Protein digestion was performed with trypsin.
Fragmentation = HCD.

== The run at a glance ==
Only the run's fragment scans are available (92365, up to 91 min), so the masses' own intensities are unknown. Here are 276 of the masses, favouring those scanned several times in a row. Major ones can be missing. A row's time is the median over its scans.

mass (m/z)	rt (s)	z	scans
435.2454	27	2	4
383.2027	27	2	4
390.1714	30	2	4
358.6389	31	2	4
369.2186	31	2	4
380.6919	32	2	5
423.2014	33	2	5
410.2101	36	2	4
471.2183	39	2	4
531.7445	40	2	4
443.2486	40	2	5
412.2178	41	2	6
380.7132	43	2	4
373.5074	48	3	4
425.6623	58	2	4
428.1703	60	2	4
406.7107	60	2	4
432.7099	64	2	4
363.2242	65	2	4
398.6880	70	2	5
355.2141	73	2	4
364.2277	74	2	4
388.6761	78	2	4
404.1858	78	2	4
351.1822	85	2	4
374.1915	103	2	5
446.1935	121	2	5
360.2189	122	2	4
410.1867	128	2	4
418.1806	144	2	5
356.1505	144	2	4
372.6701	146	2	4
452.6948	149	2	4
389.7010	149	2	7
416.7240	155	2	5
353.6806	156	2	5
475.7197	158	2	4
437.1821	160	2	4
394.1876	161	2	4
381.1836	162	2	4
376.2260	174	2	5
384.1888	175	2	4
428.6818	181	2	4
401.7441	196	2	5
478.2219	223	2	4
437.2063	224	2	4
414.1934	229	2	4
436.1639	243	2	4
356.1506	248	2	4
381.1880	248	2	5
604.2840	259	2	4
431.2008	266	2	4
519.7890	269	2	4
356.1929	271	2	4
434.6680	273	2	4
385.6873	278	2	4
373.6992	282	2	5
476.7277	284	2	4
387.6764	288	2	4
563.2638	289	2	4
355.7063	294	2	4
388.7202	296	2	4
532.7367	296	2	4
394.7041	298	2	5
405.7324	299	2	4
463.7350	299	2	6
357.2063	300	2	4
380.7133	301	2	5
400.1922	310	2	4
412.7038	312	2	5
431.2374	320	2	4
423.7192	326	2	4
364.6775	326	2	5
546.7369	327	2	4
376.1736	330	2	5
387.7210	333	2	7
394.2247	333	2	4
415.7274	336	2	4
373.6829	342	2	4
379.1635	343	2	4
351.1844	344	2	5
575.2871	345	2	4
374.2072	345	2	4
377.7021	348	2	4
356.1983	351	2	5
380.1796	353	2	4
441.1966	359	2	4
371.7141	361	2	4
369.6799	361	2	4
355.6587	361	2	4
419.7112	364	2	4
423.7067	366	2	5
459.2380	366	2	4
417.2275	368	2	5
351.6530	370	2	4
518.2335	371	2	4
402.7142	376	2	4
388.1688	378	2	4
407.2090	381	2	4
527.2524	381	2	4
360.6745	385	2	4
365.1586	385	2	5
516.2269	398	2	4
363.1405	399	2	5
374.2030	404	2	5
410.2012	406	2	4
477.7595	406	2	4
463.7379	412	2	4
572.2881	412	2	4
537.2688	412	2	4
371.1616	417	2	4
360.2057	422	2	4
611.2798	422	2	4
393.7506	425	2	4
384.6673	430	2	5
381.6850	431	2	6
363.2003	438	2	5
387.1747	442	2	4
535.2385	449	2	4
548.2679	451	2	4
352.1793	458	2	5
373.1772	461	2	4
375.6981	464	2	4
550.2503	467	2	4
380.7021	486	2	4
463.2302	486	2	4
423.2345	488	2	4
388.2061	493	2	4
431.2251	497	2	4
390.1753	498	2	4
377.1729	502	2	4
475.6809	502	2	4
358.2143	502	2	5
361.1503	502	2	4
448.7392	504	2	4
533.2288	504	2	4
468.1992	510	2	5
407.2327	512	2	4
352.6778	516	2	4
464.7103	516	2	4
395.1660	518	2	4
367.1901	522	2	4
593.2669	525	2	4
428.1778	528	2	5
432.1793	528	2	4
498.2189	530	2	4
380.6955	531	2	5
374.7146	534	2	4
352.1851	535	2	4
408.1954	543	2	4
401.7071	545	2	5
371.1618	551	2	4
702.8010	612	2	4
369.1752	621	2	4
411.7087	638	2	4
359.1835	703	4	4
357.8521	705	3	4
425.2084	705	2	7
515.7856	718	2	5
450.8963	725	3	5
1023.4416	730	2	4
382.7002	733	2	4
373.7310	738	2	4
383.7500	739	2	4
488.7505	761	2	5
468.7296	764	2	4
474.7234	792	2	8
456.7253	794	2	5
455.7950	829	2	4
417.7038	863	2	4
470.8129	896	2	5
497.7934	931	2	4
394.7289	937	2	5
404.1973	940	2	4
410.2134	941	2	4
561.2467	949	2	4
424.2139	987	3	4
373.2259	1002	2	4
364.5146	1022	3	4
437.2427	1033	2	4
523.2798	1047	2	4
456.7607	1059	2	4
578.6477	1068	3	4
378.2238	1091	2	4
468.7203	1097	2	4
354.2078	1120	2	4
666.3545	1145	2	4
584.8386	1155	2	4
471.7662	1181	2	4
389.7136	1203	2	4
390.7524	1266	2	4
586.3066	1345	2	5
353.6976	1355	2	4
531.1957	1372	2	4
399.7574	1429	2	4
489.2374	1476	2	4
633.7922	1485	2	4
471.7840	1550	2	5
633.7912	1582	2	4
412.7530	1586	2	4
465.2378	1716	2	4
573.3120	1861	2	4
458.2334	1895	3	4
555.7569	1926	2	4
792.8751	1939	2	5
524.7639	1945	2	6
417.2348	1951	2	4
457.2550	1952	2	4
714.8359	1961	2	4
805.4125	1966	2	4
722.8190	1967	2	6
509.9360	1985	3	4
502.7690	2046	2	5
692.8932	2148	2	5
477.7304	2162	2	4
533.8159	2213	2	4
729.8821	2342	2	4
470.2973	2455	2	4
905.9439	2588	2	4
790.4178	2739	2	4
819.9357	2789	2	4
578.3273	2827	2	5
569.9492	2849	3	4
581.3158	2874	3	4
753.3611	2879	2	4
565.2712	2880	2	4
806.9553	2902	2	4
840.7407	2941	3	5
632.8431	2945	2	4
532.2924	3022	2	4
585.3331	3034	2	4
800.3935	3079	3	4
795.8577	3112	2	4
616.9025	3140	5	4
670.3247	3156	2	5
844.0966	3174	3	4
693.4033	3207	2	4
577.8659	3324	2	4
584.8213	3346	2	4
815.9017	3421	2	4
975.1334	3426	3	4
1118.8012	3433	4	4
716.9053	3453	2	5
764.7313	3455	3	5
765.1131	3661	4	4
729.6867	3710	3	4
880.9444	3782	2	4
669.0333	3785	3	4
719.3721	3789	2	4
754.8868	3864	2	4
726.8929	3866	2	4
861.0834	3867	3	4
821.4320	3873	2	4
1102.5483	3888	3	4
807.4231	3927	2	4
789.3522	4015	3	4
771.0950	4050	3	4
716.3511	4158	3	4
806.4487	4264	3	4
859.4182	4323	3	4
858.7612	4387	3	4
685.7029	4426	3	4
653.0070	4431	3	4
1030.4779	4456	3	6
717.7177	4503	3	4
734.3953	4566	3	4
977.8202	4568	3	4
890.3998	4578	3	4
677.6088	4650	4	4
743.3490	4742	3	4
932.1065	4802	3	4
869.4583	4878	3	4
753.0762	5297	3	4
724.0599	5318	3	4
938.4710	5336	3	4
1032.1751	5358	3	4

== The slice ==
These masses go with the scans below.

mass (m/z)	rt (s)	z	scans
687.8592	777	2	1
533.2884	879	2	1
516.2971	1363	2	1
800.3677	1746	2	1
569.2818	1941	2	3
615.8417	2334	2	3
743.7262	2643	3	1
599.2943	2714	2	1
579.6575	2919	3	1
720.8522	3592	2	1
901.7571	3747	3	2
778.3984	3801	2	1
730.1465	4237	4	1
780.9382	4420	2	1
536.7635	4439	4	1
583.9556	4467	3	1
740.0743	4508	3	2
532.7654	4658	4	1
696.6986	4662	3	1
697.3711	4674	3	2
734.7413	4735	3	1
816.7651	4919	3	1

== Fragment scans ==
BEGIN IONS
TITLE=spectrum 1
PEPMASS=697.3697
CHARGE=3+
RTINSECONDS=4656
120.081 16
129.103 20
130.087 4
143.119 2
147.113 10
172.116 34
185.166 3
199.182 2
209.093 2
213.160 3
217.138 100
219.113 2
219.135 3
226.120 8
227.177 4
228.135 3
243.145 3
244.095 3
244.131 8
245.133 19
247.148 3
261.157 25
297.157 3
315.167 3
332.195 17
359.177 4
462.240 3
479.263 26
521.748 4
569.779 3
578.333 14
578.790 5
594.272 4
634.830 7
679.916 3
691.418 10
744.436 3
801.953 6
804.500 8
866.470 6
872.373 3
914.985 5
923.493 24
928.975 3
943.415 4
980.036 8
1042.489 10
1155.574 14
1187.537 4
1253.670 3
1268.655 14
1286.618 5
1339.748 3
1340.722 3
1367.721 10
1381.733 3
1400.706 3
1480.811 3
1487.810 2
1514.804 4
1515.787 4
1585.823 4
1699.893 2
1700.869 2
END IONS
Fragment assignments: 147.113 is y1 +K | 261.157 is y2 +N | 332.195 is y3 +A | 479.263 is y4 +F | 578.333 is y5 +V | 691.418 is y6 +L | 804.500 is y7 +L | 679.916 is y12^2 | 744.436 is y13^2 +E | 801.953 is y14^2 +D | 866.470 is y15^2 +E | 923.493 is y16^2 +N | 980.036 is y17^2 +L | 245.133 is b2 +ML | 359.177 is b3 +N | 1187.537 is b10 | 594.272 is b10^2 | 1286.618 is b11 +V | 129.103 is y1-H2O | 130.087 is y1-NH3 | 243.145 is y2-H2O | 244.131 is y2-NH3 | 315.167 is y3-NH3 | 462.240 is y4-NH3 | 914.985 is y16-NH3^2 | 217.138 is a2 | 185.166 is VL-CO internal | 199.182 is LL-CO internal | 213.160 is VL internal | 219.113 is FA internal | 227.177 is LL internal | 228.135 is LN internal | 244.095 is NE internal | 120.081 is immonium F
Peptide: MLNEDELRDAVLLVFANK 99%

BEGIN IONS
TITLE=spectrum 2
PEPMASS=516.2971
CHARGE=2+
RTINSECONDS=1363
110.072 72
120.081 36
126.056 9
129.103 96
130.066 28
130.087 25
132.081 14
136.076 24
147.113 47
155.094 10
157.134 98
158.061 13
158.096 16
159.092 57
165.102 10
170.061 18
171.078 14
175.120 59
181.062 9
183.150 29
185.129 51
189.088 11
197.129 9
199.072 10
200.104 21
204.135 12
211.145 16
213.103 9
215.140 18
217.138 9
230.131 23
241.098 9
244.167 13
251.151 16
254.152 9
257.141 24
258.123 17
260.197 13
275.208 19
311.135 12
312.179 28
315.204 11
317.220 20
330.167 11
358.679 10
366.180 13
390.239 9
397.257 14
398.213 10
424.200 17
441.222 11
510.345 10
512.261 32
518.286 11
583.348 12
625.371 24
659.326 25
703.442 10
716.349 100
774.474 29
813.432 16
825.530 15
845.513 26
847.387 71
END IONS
Fragment assignments: 147.113 is y1 +K | 275.208 is y2 +K | 390.239 is y3 +D | 703.442 is y6 +SII | 774.474 is y7 +A | 845.513 is y8 +A | 258.123 is b2 +WA | 129.103 is y1-H2O | 130.087 is y1-NH3 | 230.131 is a2 | 159.092 is immonium W
Peptide: WAASIIDKK 99%

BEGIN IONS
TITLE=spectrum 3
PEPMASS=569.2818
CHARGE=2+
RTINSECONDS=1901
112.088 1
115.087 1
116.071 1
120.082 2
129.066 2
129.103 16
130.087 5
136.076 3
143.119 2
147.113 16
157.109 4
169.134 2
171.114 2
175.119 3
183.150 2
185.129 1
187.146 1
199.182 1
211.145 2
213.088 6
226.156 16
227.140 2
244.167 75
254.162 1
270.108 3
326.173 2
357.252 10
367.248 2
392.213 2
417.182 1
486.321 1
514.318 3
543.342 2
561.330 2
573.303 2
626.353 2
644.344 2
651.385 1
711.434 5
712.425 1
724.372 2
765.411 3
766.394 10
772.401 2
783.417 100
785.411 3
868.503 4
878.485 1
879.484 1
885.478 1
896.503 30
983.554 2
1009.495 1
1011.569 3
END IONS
Fragment assignments: 175.119 is y1 +R | 651.385 is y5 | 1009.495 is y9 | 129.066 is b2 +GA | 157.109 is y1-H2O | 112.088 is immonium R-NH3 | 136.076 is immonium Y
Peptide: GADGADYVTLR 90%

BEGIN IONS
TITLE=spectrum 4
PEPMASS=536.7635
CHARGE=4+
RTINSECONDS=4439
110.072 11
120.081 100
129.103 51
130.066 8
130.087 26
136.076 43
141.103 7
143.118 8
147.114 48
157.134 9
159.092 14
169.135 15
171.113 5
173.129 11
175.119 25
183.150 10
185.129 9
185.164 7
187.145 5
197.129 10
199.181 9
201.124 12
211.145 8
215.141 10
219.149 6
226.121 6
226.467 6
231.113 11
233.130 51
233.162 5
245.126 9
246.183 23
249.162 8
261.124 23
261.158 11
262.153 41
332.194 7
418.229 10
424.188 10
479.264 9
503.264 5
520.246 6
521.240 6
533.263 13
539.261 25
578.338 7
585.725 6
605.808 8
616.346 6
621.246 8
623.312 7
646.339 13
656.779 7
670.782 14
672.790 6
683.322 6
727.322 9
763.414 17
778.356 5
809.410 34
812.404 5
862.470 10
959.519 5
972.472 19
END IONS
Relative to scan 1, the neutral mass is about 53.94 Da heavier. The peaks in common include scan 1's y1, y2, y3, y4 and y5. Shifted by that mass, divided by the ion's charge: scan 1's b10^2 to 621.246.
Fragment assignments: 147.114 is y1 +K | 261.158 is y2 +N | 332.194 is y3 +A | 479.264 is y4 +F | 578.338 is y5 +V | 763.414 is y13^2 | 261.124 is b2 +M[+15.9949]L | 585.725 is b9^2 | 621.246 is b10^2 +A | 670.782 is b11^2 +V | 727.322 is b12^2 +L | 129.103 is y1-H2O | 130.087 is y1-NH3 | 812.404 is y14-NH3^2 | 197.129 is b2-CH4SO | 233.130 is a2 | 120.081 is immonium F
Peptide: M[+15.9949]LNEDELRDAVLLVFANK, carrying a calcium ion in place of two protons (+37.947 Da) at an undetermined site 90%

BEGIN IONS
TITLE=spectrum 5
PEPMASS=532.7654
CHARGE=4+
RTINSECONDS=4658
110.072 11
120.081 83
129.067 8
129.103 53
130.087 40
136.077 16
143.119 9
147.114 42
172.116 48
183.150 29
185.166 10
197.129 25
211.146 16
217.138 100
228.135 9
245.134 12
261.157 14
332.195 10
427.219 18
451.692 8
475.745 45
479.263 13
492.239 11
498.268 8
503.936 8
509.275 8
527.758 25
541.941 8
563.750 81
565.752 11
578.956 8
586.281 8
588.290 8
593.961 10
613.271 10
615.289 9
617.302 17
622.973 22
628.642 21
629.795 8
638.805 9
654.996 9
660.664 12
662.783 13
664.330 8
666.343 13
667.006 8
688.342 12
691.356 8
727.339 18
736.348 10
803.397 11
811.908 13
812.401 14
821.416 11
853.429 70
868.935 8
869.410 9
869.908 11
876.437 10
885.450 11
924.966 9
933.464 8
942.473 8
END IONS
Fragment assignments: 147.114 is y1 +K | 261.157 is y2 +N | 332.195 is y3 +A | 479.263 is y4 +F | 885.450 is y15^2 | 942.473 is y16^2 +N | 628.642 is y16^3 | 666.343 is y17^3 +L | 245.134 is b2 +ML | 662.783 is b11^2 | 129.103 is y1-H2O | 130.087 is y1-NH3 | 812.401 is y14-NH3^2 | 876.437 is y15-H2O^2 | 933.464 is y16-H2O^2 | 217.138 is a2 | 120.081 is immonium F
Peptide: MLNEDELRDAVLLVFANK, carrying a calcium ion in place of two protons (+37.947 Da) at an undetermined site 40%; or none of these 60%

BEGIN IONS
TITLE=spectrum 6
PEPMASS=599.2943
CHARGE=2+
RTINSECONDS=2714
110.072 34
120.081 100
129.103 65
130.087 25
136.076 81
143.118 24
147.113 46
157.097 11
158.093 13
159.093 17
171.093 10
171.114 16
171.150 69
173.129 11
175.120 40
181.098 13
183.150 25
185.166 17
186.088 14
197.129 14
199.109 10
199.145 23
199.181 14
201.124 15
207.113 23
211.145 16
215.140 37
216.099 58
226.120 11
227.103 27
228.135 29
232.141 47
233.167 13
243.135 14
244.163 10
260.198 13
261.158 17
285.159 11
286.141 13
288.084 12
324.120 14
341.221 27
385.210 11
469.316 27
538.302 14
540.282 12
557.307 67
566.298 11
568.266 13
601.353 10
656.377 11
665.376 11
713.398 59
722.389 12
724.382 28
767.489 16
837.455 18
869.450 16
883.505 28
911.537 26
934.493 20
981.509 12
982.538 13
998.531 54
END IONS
Fragment assignments: 147.113 is y1 +K | 261.158 is y2 +N | 243.135 is b2 +EL | 129.103 is y1-H2O | 130.087 is y1-NH3 | 215.140 is a2 | 120.081 is immonium F
Peptide: ELLDM[+15.9949]FTANK 90%
Probable co-eluting peptide: VVDGLGVPIDGR, charge 2, m/z 598.83; its peaks: 175.120 is y1 | 199.145 is b2 | 232.141 is y2 | 557.307 is y5 | 656.377 is y6 | 713.398 is y7 | 883.505 is y9 | 998.531 is y10

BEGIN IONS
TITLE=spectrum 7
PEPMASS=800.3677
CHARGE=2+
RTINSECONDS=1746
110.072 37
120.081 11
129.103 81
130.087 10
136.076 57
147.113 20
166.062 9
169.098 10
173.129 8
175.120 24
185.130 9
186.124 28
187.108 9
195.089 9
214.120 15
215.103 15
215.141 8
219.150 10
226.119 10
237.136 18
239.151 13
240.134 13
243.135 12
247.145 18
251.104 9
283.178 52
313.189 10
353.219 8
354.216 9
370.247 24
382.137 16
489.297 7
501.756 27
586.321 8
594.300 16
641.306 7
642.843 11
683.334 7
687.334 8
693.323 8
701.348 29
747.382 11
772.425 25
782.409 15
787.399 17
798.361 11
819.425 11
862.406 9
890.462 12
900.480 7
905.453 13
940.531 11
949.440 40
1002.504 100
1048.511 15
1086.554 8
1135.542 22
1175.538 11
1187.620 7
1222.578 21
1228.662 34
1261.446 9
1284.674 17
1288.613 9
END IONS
Fragment assignments: 147.113 is y1 +K | 489.297 is y3 +WR | 747.382 is y5 +EE | 862.406 is y6 +D | 949.440 is y7 +S | 1048.511 is y8 +V | 1135.542 is y9 +S | 1222.578 is y10 +S | 693.323 is y11^2 +Y | 215.103 is b2 +VD | 129.103 is y1-H2O | 130.087 is y1-NH3 | 187.108 is a2 | 136.076 is immonium Y
Peptide: VDYSSVSDEEWRK 99%
Probable co-eluting peptide: QKLPQLAGSSIEGAAK, charge 2, m/z 799.45; its peaks: 370.247 is b3 | 819.425 is y9 | 890.462 is y10 | 1228.662 is y13

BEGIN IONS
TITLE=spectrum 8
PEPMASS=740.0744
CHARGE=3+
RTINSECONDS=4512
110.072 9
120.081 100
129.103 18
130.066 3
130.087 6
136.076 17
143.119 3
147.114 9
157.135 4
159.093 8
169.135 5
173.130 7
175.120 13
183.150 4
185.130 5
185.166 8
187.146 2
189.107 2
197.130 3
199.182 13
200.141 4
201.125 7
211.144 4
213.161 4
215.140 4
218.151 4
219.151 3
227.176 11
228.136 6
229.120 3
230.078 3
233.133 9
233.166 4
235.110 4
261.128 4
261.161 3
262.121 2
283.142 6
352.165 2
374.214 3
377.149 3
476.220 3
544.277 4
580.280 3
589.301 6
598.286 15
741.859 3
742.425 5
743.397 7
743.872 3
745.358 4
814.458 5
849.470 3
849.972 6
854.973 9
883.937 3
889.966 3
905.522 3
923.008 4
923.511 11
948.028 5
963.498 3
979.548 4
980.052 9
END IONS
Fragment assignments: 175.120 is y1 +R | 849.470 is y15^2 | 923.008 is y16^2 +F | 979.548 is y17^2 +L | 261.128 is b2 +M[+15.9949]I | 374.214 is b3 +L | 197.130 is b2-CH4SO | 233.133 is a2 | 120.081 is immonium F | 980.052 is y17^2 isotope
Peptide: M[+15.9949]ILFATGIENIRDVIPFPR 50%; or M[+15.9949]ILFATGLENIRDVIPFPR 10%; or none of these 40%

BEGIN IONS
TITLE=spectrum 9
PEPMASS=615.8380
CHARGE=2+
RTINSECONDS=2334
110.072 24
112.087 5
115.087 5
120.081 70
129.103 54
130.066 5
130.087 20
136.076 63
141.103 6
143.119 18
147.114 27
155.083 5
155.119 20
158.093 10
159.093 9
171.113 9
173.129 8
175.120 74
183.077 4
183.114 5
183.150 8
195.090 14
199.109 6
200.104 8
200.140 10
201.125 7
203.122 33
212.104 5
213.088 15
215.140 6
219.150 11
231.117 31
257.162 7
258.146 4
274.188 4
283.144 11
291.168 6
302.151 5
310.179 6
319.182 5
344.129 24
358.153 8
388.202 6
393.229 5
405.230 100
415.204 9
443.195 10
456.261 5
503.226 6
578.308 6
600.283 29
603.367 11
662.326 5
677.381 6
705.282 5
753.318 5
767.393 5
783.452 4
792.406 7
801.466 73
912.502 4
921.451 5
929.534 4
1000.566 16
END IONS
Fragment assignments: 175.120 is y1 +R | 393.229 is y3 +FA | 603.367 is y5 +PI | 801.466 is y7 +PT | 929.534 is y8 +Q | 1000.566 is y9 +A | 231.117 is b2 +VM | 302.151 is b3 +A | 158.093 is y1-NH3 | 783.452 is y7-H2O | 912.502 is y8-NH3 | 456.261 is y8-H2O^2 | 203.122 is a2 | 112.087 is immonium R-NH3 | 120.081 is immonium F
Peptide: VMAQPTPIFAR 99%

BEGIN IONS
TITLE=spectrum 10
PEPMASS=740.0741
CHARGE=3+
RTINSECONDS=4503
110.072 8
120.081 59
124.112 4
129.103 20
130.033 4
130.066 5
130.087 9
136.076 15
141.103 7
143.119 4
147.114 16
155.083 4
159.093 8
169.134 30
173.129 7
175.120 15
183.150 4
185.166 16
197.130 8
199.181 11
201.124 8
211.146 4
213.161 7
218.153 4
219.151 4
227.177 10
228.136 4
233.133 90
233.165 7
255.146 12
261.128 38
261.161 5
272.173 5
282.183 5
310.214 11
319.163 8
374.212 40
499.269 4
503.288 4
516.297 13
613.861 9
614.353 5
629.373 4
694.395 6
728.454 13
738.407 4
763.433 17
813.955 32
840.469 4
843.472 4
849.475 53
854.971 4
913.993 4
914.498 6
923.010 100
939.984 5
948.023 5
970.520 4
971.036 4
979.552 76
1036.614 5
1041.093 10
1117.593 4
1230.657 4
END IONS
Fragment assignments: 175.120 is y1 +R | 272.173 is y2 +P | 516.297 is y4 +PF | 728.454 is y6 +VI | 843.472 is y7 +D | 613.861 is y10^2 +NIR | 763.433 is y13^2 +GIE | 813.955 is y14^2 +T | 849.475 is y15^2 +A | 923.010 is y16^2 +F | 979.552 is y17^2 +L | 261.128 is b2 +M[+15.9949]I | 374.212 is b3 +L | 255.146 is y2-NH3 | 499.269 is y4-NH3 | 840.469 is y15-H2O^2 | 914.498 is y16-NH3^2 | 971.036 is y17-NH3^2 | 197.130 is b2-CH4SO | 310.214 is b3-CH4SO | 629.373 is b6-CH4SO | 233.133 is a2 | 183.150 is IP-CO internal | 185.166 is VI-CO internal | 199.181 is IL-CO internal | 211.146 is IP internal | 213.161 is VI internal | 227.177 is IL internal | 228.136 is NI internal | 233.165 is LF-CO internal | 261.161 is LF internal | 120.081 is immonium F
Peptide: M[+15.9949]ILFATGIENIRDVIPFPR 85%; or M[+15.9949]ILFATGLENIRDVIPFPR 15%

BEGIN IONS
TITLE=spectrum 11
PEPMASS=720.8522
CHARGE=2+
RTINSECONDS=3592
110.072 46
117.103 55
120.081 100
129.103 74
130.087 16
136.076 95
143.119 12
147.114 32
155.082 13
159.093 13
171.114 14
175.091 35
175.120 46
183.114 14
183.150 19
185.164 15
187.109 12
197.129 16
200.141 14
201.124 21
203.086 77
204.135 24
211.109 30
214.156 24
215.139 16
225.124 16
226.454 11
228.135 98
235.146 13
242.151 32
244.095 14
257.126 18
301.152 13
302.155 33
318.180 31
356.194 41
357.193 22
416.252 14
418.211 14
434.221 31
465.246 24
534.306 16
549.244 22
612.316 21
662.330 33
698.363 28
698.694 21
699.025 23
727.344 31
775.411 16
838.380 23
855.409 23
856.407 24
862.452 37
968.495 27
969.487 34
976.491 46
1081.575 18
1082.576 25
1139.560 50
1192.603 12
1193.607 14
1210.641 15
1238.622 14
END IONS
Fragment assignments: 175.120 is y1 +R | 434.221 is y4 +AMG | 549.244 is y5 +D | 662.330 is y6 +L | 775.411 is y7 +L | 862.452 is y8 +S | 976.491 is y9 +N | 1139.560 is y10 +Y | 1238.622 is y11 +V | 203.086 is b2 +MA | 302.155 is b3 +V | 175.091 is a2 | 136.076 is immonium Y
Peptide: MAVYNSLLDAMGR 99%

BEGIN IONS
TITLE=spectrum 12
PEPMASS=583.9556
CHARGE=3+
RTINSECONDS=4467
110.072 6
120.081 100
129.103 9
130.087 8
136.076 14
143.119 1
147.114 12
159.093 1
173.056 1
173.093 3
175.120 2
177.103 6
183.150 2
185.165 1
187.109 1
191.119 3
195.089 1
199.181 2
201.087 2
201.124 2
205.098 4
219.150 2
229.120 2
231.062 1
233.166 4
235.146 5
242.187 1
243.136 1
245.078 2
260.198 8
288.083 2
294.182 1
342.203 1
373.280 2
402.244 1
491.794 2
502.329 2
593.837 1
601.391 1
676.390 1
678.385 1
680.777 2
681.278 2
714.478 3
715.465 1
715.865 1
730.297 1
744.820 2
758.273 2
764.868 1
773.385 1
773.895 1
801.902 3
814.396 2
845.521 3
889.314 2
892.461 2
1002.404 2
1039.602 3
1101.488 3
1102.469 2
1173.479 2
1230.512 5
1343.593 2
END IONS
Fragment assignments: 147.114 is y1 +K | 260.198 is y2 +L | 373.280 is y3 +I | 502.329 is y4 +E | 601.391 is y5 +V | 714.478 is y6 +L | 845.521 is y7 +M | 491.794 is y8^2 +H | 1039.602 is y9 +G | 593.837 is y10^2 +F | 715.865 is y12^2 +DE | 773.385 is y13^2 +D | 801.902 is y14^2 +G | 205.098 is b2 +FG | 129.103 is y1-H2O | 130.087 is y1-NH3 | 242.187 is y2-H2O | 764.868 is y13-NH3^2 | 177.103 is a2 | 173.056 is GD internal | 195.089 is GH internal | 201.124 is VE-CO internal | 229.120 is VE internal | 231.062 is DD internal | 243.136 is EI internal | 245.078 is DE internal | 288.083 is GDD internal | 342.203 is LVE internal | 110.072 is immonium H | 120.081 is immonium F
Peptide: FGDDEFGHMLVEILK 99%

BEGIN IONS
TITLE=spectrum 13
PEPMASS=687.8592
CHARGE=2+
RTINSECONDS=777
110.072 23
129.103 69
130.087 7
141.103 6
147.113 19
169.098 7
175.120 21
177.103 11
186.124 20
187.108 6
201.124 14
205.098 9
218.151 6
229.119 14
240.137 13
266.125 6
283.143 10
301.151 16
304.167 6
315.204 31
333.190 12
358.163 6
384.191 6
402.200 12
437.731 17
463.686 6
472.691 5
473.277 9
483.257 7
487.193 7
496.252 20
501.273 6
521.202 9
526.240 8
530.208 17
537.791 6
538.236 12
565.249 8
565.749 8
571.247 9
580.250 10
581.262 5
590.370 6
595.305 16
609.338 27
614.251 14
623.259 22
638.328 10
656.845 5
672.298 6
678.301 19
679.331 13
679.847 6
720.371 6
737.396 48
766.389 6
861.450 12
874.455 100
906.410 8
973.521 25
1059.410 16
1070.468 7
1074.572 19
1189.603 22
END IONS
Fragment assignments: 175.120 is y1 +R | 333.190 is y3 +GT | 496.252 is y4 +Y | 609.338 is y5 +L | 737.396 is y6 +Q | 874.455 is y7 +H | 437.731 is y7^2 | 973.521 is y8 +V | 1074.572 is y9 +T | 537.791 is y9^2 | 1189.603 is y10 +D | 595.305 is y10^2 | 186.124 is b2 +GK | 301.151 is b3 +D | 402.200 is b4 +T | 501.273 is b5 +V | 638.328 is b6 +H | 766.389 is b7 +Q | 720.371 is y6-NH3 | 169.098 is b2-NH3 | 283.143 is b3-H2O | 384.191 is b4-H2O | 483.257 is b5-H2O | 473.277 is a5 | 201.124 is TV internal | 266.125 is HQ internal | 110.072 is immonium H
Peptide: GKDTVHQLYGTR 99%

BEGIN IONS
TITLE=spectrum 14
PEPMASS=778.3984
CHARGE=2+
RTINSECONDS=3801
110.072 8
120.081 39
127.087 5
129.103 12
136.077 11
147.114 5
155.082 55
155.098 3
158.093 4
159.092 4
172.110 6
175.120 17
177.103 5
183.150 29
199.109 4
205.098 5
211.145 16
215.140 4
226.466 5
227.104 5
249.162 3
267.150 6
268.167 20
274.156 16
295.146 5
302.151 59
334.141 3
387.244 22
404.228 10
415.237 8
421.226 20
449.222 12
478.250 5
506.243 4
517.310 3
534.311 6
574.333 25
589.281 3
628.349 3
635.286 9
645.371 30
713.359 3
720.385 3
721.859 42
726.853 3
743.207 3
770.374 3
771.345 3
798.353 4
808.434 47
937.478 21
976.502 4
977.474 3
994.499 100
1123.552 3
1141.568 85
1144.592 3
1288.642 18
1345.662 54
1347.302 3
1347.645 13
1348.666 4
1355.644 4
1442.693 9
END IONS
Fragment assignments: 175.120 is y1 +R | 404.228 is y4 +TGA | 517.310 is y5 +L | 574.333 is y6 +G | 645.371 is y7 +A | 808.434 is y8 +Y | 937.478 is y9 +E | 994.499 is y10 +G | 1141.568 is y11 +F | 1288.642 is y12 +F | 1345.662 is y13 +G | 721.859 is y14^2 +P | 211.145 is b2 +LP | 268.167 is b3 +G | 415.237 is b4 +F | 158.093 is y1-NH3 | 628.349 is y7-NH3 | 977.474 is y10-NH3 | 1123.552 is y11-H2O | 183.150 is a2 | 127.087 is PG-CO internal | 155.082 is PG internal | 177.103 is GF-CO internal | 205.098 is GF internal | 215.140 is LT internal | 267.150 is FF-CO internal | 295.146 is FF internal | 302.151 is PGF internal | 334.141 is FGE internal | 449.222 is PGFF internal | 506.243 is PGFFG internal | 635.286 is PGFFGE internal | 120.081 is immonium F | 136.077 is immonium Y
Peptide: LPGFFGEYAGLTGAR 98%

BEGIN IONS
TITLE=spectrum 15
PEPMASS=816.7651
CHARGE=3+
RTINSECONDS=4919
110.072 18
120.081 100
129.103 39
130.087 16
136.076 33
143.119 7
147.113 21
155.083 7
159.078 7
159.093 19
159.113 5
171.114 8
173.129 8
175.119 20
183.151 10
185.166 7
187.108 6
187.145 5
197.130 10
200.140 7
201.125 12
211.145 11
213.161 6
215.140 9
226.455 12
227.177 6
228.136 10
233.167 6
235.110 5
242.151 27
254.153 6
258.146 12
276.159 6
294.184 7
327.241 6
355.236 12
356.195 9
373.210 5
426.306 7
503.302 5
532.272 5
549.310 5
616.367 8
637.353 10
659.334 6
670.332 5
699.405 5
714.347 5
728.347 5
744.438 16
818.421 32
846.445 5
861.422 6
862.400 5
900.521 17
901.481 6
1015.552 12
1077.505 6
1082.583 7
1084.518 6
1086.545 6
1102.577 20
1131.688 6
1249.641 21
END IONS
Fragment assignments: 147.113 is y1 +K | 276.159 is y2 +E | 616.367 is y5 +NLI | 744.438 is y6 +Q | 900.521 is y8 +GV | 1015.552 is y9 +D | 1102.577 is y10 +S | 1249.641 is y11 +F | 242.151 is b3 +AGI | 355.236 is b4 +L | 129.103 is y1-H2O | 130.087 is y1-NH3 | 258.146 is y2-H2O | 1082.583 is b13-H2O | 327.241 is a4 | 228.136 is GGL internal | 356.195 is QNL internal | 120.081 is immonium F
Peptide: AGILVGSGMGGLSVFSDGVQNLIEK 90%

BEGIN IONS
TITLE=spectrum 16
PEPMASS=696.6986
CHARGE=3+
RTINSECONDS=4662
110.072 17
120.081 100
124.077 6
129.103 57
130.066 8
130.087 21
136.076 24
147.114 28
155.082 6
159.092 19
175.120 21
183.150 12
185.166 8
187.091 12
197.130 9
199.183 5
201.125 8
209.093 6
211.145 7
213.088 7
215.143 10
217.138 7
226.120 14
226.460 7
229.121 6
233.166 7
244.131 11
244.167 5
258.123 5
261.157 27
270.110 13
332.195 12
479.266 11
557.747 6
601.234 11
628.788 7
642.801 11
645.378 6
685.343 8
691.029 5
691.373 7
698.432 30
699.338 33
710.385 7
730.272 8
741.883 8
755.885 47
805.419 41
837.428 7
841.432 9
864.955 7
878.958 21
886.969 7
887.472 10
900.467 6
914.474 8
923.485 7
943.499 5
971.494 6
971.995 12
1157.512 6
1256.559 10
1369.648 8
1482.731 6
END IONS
Fragment assignments: 147.114 is y1 +K | 261.157 is y2 +N | 332.195 is y3 +A | 479.266 is y4 +F | 601.234 is b5 | 730.272 is b6 +E | 557.747 is b9^2 +LRD | 642.801 is b11^2 +AV | 699.338 is b12^2 +L | 755.885 is b13^2 +L | 805.419 is b14^2 +V | 878.958 is b15^2 +F | 914.474 is b16^2 +A | 971.494 is b17^2 +N | 129.103 is y1-H2O | 130.087 is y1-NH3 | 244.131 is y2-NH3 | 197.130 is b2-CH4SO | 691.029 is precursor-NH3^3 | 120.081 is immonium F | 971.995 is b17^2 isotope
Peptide: M[+15.9949]LNED[-18.0106]ELRDAVLLVFANK 40%; or M[+15.9949]LNE[-18.0106]DELRDAVLLVFANK 25%; or M[+15.9949]LNEDELRD[-18.0106]AVLLVFANK 15%; or M[+15.9949]LNEDE[-18.0106]LRDAVLLVFANK 10%; or none of these 10%

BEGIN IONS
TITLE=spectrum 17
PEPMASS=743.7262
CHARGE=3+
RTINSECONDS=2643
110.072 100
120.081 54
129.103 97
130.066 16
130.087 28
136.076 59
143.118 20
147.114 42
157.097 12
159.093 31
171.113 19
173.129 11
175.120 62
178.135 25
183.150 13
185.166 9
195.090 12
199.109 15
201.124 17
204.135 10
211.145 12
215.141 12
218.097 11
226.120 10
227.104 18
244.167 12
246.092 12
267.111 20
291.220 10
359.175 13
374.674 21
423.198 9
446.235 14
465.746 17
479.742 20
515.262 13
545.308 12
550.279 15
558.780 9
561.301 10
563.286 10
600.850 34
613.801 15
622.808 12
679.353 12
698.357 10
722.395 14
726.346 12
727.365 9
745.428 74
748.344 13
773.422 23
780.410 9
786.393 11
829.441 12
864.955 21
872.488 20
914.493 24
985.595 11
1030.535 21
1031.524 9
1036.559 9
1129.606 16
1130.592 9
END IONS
Fragment assignments: 147.114 is y1 +K | 204.135 is y2 +G | 446.235 is y4 +NQ | 545.308 is y5 +V | 773.422 is y7 +DI | 872.488 is y8 +V | 267.111 is b2 +HE | 748.344 is b7 | 374.674 is b7^2 | 423.198 is b8^2 +P | 479.742 is b9^2 +L | 515.262 is b10^2 +A | 558.780 is b11^2 +S | 622.808 is b12^2 +Q | 679.353 is b13^2 +L | 786.393 is b15^2 +VD | 129.103 is y1-H2O | 130.087 is y1-NH3 | 613.801 is b12-H2O^2 | 110.072 is immonium H
Peptide: HELSSHGPLASQLVDIVNQGK 99%

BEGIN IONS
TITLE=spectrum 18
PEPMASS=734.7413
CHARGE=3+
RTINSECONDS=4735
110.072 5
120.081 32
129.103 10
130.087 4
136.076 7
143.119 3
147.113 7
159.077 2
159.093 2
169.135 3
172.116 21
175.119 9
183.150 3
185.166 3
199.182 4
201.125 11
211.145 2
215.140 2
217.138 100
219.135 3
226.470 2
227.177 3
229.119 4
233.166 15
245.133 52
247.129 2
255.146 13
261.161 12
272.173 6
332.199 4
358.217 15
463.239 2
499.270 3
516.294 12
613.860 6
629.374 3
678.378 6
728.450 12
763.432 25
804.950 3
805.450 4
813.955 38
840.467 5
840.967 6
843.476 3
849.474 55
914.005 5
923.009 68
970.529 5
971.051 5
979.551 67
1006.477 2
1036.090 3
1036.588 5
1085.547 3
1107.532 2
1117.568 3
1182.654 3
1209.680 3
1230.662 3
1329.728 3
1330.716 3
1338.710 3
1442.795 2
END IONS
Relative to scan 10, the neutral mass is about 16.00 Da lighter. Recurring here: that scan's y6, y7, y10^2, y13^2, y14^2, y15^2, y16^2 and y17^2. Shifted by that mass: that scan's b2 to 245.133, b3 to 358.217.
Fragment assignments: 175.119 is y1 +R | 272.173 is y2 +P | 516.294 is y4 +PF | 629.374 is y5 +I | 728.450 is y6 +V | 843.476 is y7 +D | 613.860 is y10^2 +NIR | 678.378 is y11^2 +E | 763.432 is y13^2 +GI | 813.955 is y14^2 +T | 849.474 is y15^2 +A | 923.009 is y16^2 +F | 979.551 is y17^2 +L | 1036.090 is y18^2 +I | 245.133 is b2 +MI | 358.217 is b3 +L | 255.146 is y2-NH3 | 499.270 is y4-NH3 | 1209.680 is y10-NH3 | 1338.710 is y11-NH3 | 804.950 is y14-H2O^2 | 840.467 is y15-H2O^2 | 840.967 is y15-NH3^2 | 914.005 is y16-H2O^2 | 217.138 is a2 | 159.077 is TG internal | 183.150 is IP-CO internal | 199.182 is IL-CO internal | 211.145 is IP internal | 227.177 is IL internal | 233.166 is LF-CO internal | 261.161 is LF internal | 332.199 is LFA internal | 120.081 is immonium F | 805.450 is y14-H2O^2 isotope | 1036.588 is y18^2 isotope
Peptide: MILFATGIENIRDVIPFPR 85%; or MILFATGLENIRDVIPFPR 15%

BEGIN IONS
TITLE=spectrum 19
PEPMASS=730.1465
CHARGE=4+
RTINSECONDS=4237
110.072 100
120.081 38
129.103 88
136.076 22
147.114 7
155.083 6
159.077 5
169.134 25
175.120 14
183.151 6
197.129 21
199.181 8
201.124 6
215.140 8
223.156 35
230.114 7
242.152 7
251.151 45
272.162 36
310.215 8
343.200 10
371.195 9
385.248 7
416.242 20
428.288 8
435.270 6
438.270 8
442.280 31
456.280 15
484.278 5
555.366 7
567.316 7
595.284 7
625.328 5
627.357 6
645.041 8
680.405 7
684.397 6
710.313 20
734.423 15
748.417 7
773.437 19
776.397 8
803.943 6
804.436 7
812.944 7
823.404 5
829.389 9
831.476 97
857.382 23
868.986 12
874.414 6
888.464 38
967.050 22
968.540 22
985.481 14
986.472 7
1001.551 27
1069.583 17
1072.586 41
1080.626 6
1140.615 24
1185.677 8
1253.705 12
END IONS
Fragment assignments: 175.120 is y1 +R | 435.270 is y3 +FL | 734.423 is y6 +GLE | 831.476 is y7 +P | 416.242 is y7^2 | 968.540 is y8 +H | 1069.583 is y9 +T | 1140.615 is y10 +A | 1253.705 is y11 +L | 627.357 is y11^2 | 748.417 is y13^2 +EL | 868.986 is y15^2 +LQ | 967.050 is y17^2 +PV | 645.041 is y17^3 | 251.151 is b2 +HL | 595.284 is b5 +TQD | 710.313 is b6 +D | 857.382 is b7 +F | 985.481 is b8 +K | 776.397 is b13^2 | 803.943 is y14-NH3^2 | 223.156 is a2 | 829.389 is a7 | 155.083 is PG internal | 169.134 is PV-CO internal | 197.129 is PV internal | 215.140 is LT internal | 230.114 is TQ internal | 242.152 is LQ internal | 310.215 is PVL internal | 343.200 is LTQ internal | 371.195 is LQE internal | 438.270 is PVLQ internal | 484.278 is LQEL internal | 567.316 is PVLQE internal | 680.405 is PVLQEL internal | 110.072 is immonium H | 120.081 is immonium F
Peptide: HLTQDDFKPVLQELLATHPGLEFLR 99%

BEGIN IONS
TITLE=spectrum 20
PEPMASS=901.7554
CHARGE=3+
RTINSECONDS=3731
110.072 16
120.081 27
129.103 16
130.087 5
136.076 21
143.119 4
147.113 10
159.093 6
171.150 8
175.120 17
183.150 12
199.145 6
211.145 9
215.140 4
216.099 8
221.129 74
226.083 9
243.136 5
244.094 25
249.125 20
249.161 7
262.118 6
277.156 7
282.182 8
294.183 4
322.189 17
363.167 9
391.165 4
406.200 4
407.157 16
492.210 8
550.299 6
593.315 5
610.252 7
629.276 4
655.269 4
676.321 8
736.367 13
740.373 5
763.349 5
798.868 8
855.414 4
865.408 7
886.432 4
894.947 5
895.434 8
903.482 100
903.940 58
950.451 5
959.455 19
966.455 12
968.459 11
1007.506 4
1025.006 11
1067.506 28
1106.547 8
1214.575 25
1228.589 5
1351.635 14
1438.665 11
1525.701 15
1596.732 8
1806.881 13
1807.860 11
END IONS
Fragment assignments: 175.120 is y1 +R | 322.189 is y2 +F | 550.299 is y4 +VE | 736.367 is y6 +GE | 865.408 is y7 +E | 966.455 is y8 +T | 1067.506 is y9 +T | 1214.575 is y10 +F | 1351.635 is y11 +H | 676.321 is y11^2 | 1438.665 is y12 +S | 1525.701 is y13 +S | 763.349 is y13^2 | 1596.732 is y14 +A | 798.868 is y14^2 | 855.414 is y15^2 +L | 1806.881 is y16 +P | 903.940 is y16^2 | 968.459 is y17^2 +E | 1025.006 is y18^2 +L | 1106.547 is y19^2 +Y | 249.125 is b2 +TF | 363.167 is b3 +N | 492.210 is b4 +E | 655.269 is b5 +Y | 895.434 is y16-NH3^2 | 959.455 is y17-H2O^2 | 221.129 is a2 | 183.150 is PL-CO internal | 211.145 is PL internal | 215.140 is LE-CO internal | 216.099 is NE-CO internal | 226.083 is NE-H2O internal | 243.136 is LE internal | 244.094 is NE internal | 249.161 is YL-CO internal | 262.118 is FN internal | 277.156 is YL internal | 282.182 is PLA internal | 391.165 is FNE internal | 406.200 is EYL internal | 407.157 is NEY internal | 110.072 is immonium H | 120.081 is immonium F | 136.076 is immonium Y
Peptide: TFNEYLEPLASSHFTTEGEVEFR 99%

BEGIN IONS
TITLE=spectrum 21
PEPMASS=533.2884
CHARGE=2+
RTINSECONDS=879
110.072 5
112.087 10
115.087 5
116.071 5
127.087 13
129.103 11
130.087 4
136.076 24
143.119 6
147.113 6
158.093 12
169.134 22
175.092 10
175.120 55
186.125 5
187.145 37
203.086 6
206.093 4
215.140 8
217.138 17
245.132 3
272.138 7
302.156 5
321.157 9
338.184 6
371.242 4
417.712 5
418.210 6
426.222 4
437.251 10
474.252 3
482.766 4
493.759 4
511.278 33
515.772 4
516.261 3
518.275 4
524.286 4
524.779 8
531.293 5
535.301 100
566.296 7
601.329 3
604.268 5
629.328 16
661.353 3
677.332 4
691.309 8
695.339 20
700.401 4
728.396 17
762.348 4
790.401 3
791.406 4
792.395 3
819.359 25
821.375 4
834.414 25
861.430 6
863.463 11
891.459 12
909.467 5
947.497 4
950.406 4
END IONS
Fragment assignments: 175.120 is y1 +R | 338.184 is y2 +Y | 437.251 is y3 +V | 566.296 is y4 +E | 695.339 is y5 +E | 426.222 is y6^2 +R | 482.766 is y7^2 +L | 215.140 is b2 +TL | 371.242 is b3 +R | 629.328 is b5 +EE | 728.396 is b6 +V | 891.459 is b7 +Y | 158.093 is y1-NH3 | 321.157 is y2-NH3 | 677.332 is y5-H2O | 834.414 is y6-NH3 | 417.712 is y6-NH3^2 | 947.497 is y7-NH3 | 474.252 is y7-NH3^2 | 187.145 is a2 | 601.329 is a5 | 700.401 is a6 | 863.463 is a7 | 524.286 is precursor-H2O^2 | 524.779 is precursor-NH3^2 | 112.087 is immonium R-NH3 | 136.076 is immonium Y
Peptide: TLREEVYR 99%

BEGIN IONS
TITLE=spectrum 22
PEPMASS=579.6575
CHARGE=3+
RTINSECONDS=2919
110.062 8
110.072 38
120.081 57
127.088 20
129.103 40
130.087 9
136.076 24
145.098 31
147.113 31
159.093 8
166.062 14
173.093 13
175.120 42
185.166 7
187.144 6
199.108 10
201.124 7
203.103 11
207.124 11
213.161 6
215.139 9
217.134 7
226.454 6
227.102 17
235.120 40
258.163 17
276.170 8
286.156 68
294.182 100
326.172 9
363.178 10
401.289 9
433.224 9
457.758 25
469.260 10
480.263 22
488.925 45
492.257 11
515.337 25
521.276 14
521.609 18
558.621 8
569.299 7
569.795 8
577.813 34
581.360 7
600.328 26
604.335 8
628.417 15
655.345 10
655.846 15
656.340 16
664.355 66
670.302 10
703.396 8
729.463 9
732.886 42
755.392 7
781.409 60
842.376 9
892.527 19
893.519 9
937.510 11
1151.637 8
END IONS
Fragment assignments: 147.113 is y1 +K | 604.335 is y6 | 703.396 is y7 +V | 937.510 is y9 +PH | 469.260 is y9^2 | 1151.637 is y11 +IT | 129.103 is y1-H2O | 130.087 is y1-NH3 | 217.134 is a2 | 110.072 is immonium H | 120.081 is immonium F
Peptide: FPEVIITPHVAGVTEK 90%

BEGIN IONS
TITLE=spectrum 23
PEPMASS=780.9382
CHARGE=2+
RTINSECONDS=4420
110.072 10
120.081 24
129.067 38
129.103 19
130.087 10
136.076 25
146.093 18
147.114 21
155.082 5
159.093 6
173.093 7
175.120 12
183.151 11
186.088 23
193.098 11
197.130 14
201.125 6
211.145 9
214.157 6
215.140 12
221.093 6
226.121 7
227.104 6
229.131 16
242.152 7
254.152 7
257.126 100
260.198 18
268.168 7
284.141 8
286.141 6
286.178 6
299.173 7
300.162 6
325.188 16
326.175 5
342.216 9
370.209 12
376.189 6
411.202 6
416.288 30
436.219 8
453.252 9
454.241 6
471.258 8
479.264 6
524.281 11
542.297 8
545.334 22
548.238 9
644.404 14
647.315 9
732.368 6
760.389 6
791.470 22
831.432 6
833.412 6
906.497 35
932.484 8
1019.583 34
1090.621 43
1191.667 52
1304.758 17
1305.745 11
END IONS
Fragment assignments: 147.114 is y1 +K | 260.198 is y2 +I | 416.288 is y4 +GV | 545.334 is y5 +E | 644.404 is y6 +V | 791.470 is y7 +F | 906.497 is y8 +D | 1019.583 is y9 +L | 1090.621 is y10 +A | 1191.667 is y11 +T | 1304.758 is y12 +L | 129.067 is b2 +AG | 257.126 is b3 +Q | 370.209 is b4 +L | 471.258 is b5 +T | 542.297 is b6 +A | 129.103 is y1-H2O | 130.087 is y1-NH3 | 453.252 is b5-H2O | 524.281 is b6-H2O | 229.131 is a3 | 342.216 is a4 | 155.082 is TA-H2O internal | 173.093 is TA internal | 186.088 is GQ internal | 197.130 is LT-H2O internal | 214.157 is QL-CO internal | 215.140 is LT internal | 242.152 is QL internal | 268.168 is LTA-H2O internal | 286.141 is VEG internal | 286.178 is LTA internal | 299.173 is GQL internal | 376.189 is LDF internal | 120.081 is immonium F
Peptide: AGQLTALDFVEGVIK 99%

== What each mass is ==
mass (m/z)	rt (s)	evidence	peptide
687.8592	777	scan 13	GKDTVHQLYGTR
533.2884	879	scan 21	TLREEVYR
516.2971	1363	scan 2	WAASIIDKK
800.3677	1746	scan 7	VDYSSVSDEEWRK
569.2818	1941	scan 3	GADGADYVTLR
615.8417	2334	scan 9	VMAQPTPIFAR
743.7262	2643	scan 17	HELSSHGPLASQLVDIVNQGK
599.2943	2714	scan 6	ELLDM[+15.9949]FTANK
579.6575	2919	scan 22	FPEVIITPHVAGVTEK
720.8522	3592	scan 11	MAVYNSLLDAMGR
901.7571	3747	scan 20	TFNEYLEPLASSHFTTEGEVEFR
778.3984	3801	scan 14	LPGFFGEYAGLTGAR
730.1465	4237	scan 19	HLTQDDFKPVLQELLATHPGLEFLR
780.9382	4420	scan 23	AGQLTALDFVEGVIK
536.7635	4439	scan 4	M[+15.9949]LNEDELRDAVLLVFANK with a calcium ion in place of two protons (+37.947 Da); the site is not settled
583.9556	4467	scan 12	FGDDEFGHMLVEILK
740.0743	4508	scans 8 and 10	M[+15.9949]ILFATGIENIRDVIPFPR
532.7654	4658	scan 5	MLNEDELRDAVLLVFANK plus a calcium ion in place of two protons (+37.947 Da), site not determined (only a guess)
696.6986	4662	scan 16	M[+15.9949]LNED[-18.0106]ELRDAVLLVFANK (site uncertain)
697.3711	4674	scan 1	MLNEDELRDAVLLVFANK
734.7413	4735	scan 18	MILFATGIENIRDVIPFPR
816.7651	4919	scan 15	AGILVGSGMGGLSVFSDGVQNLIEK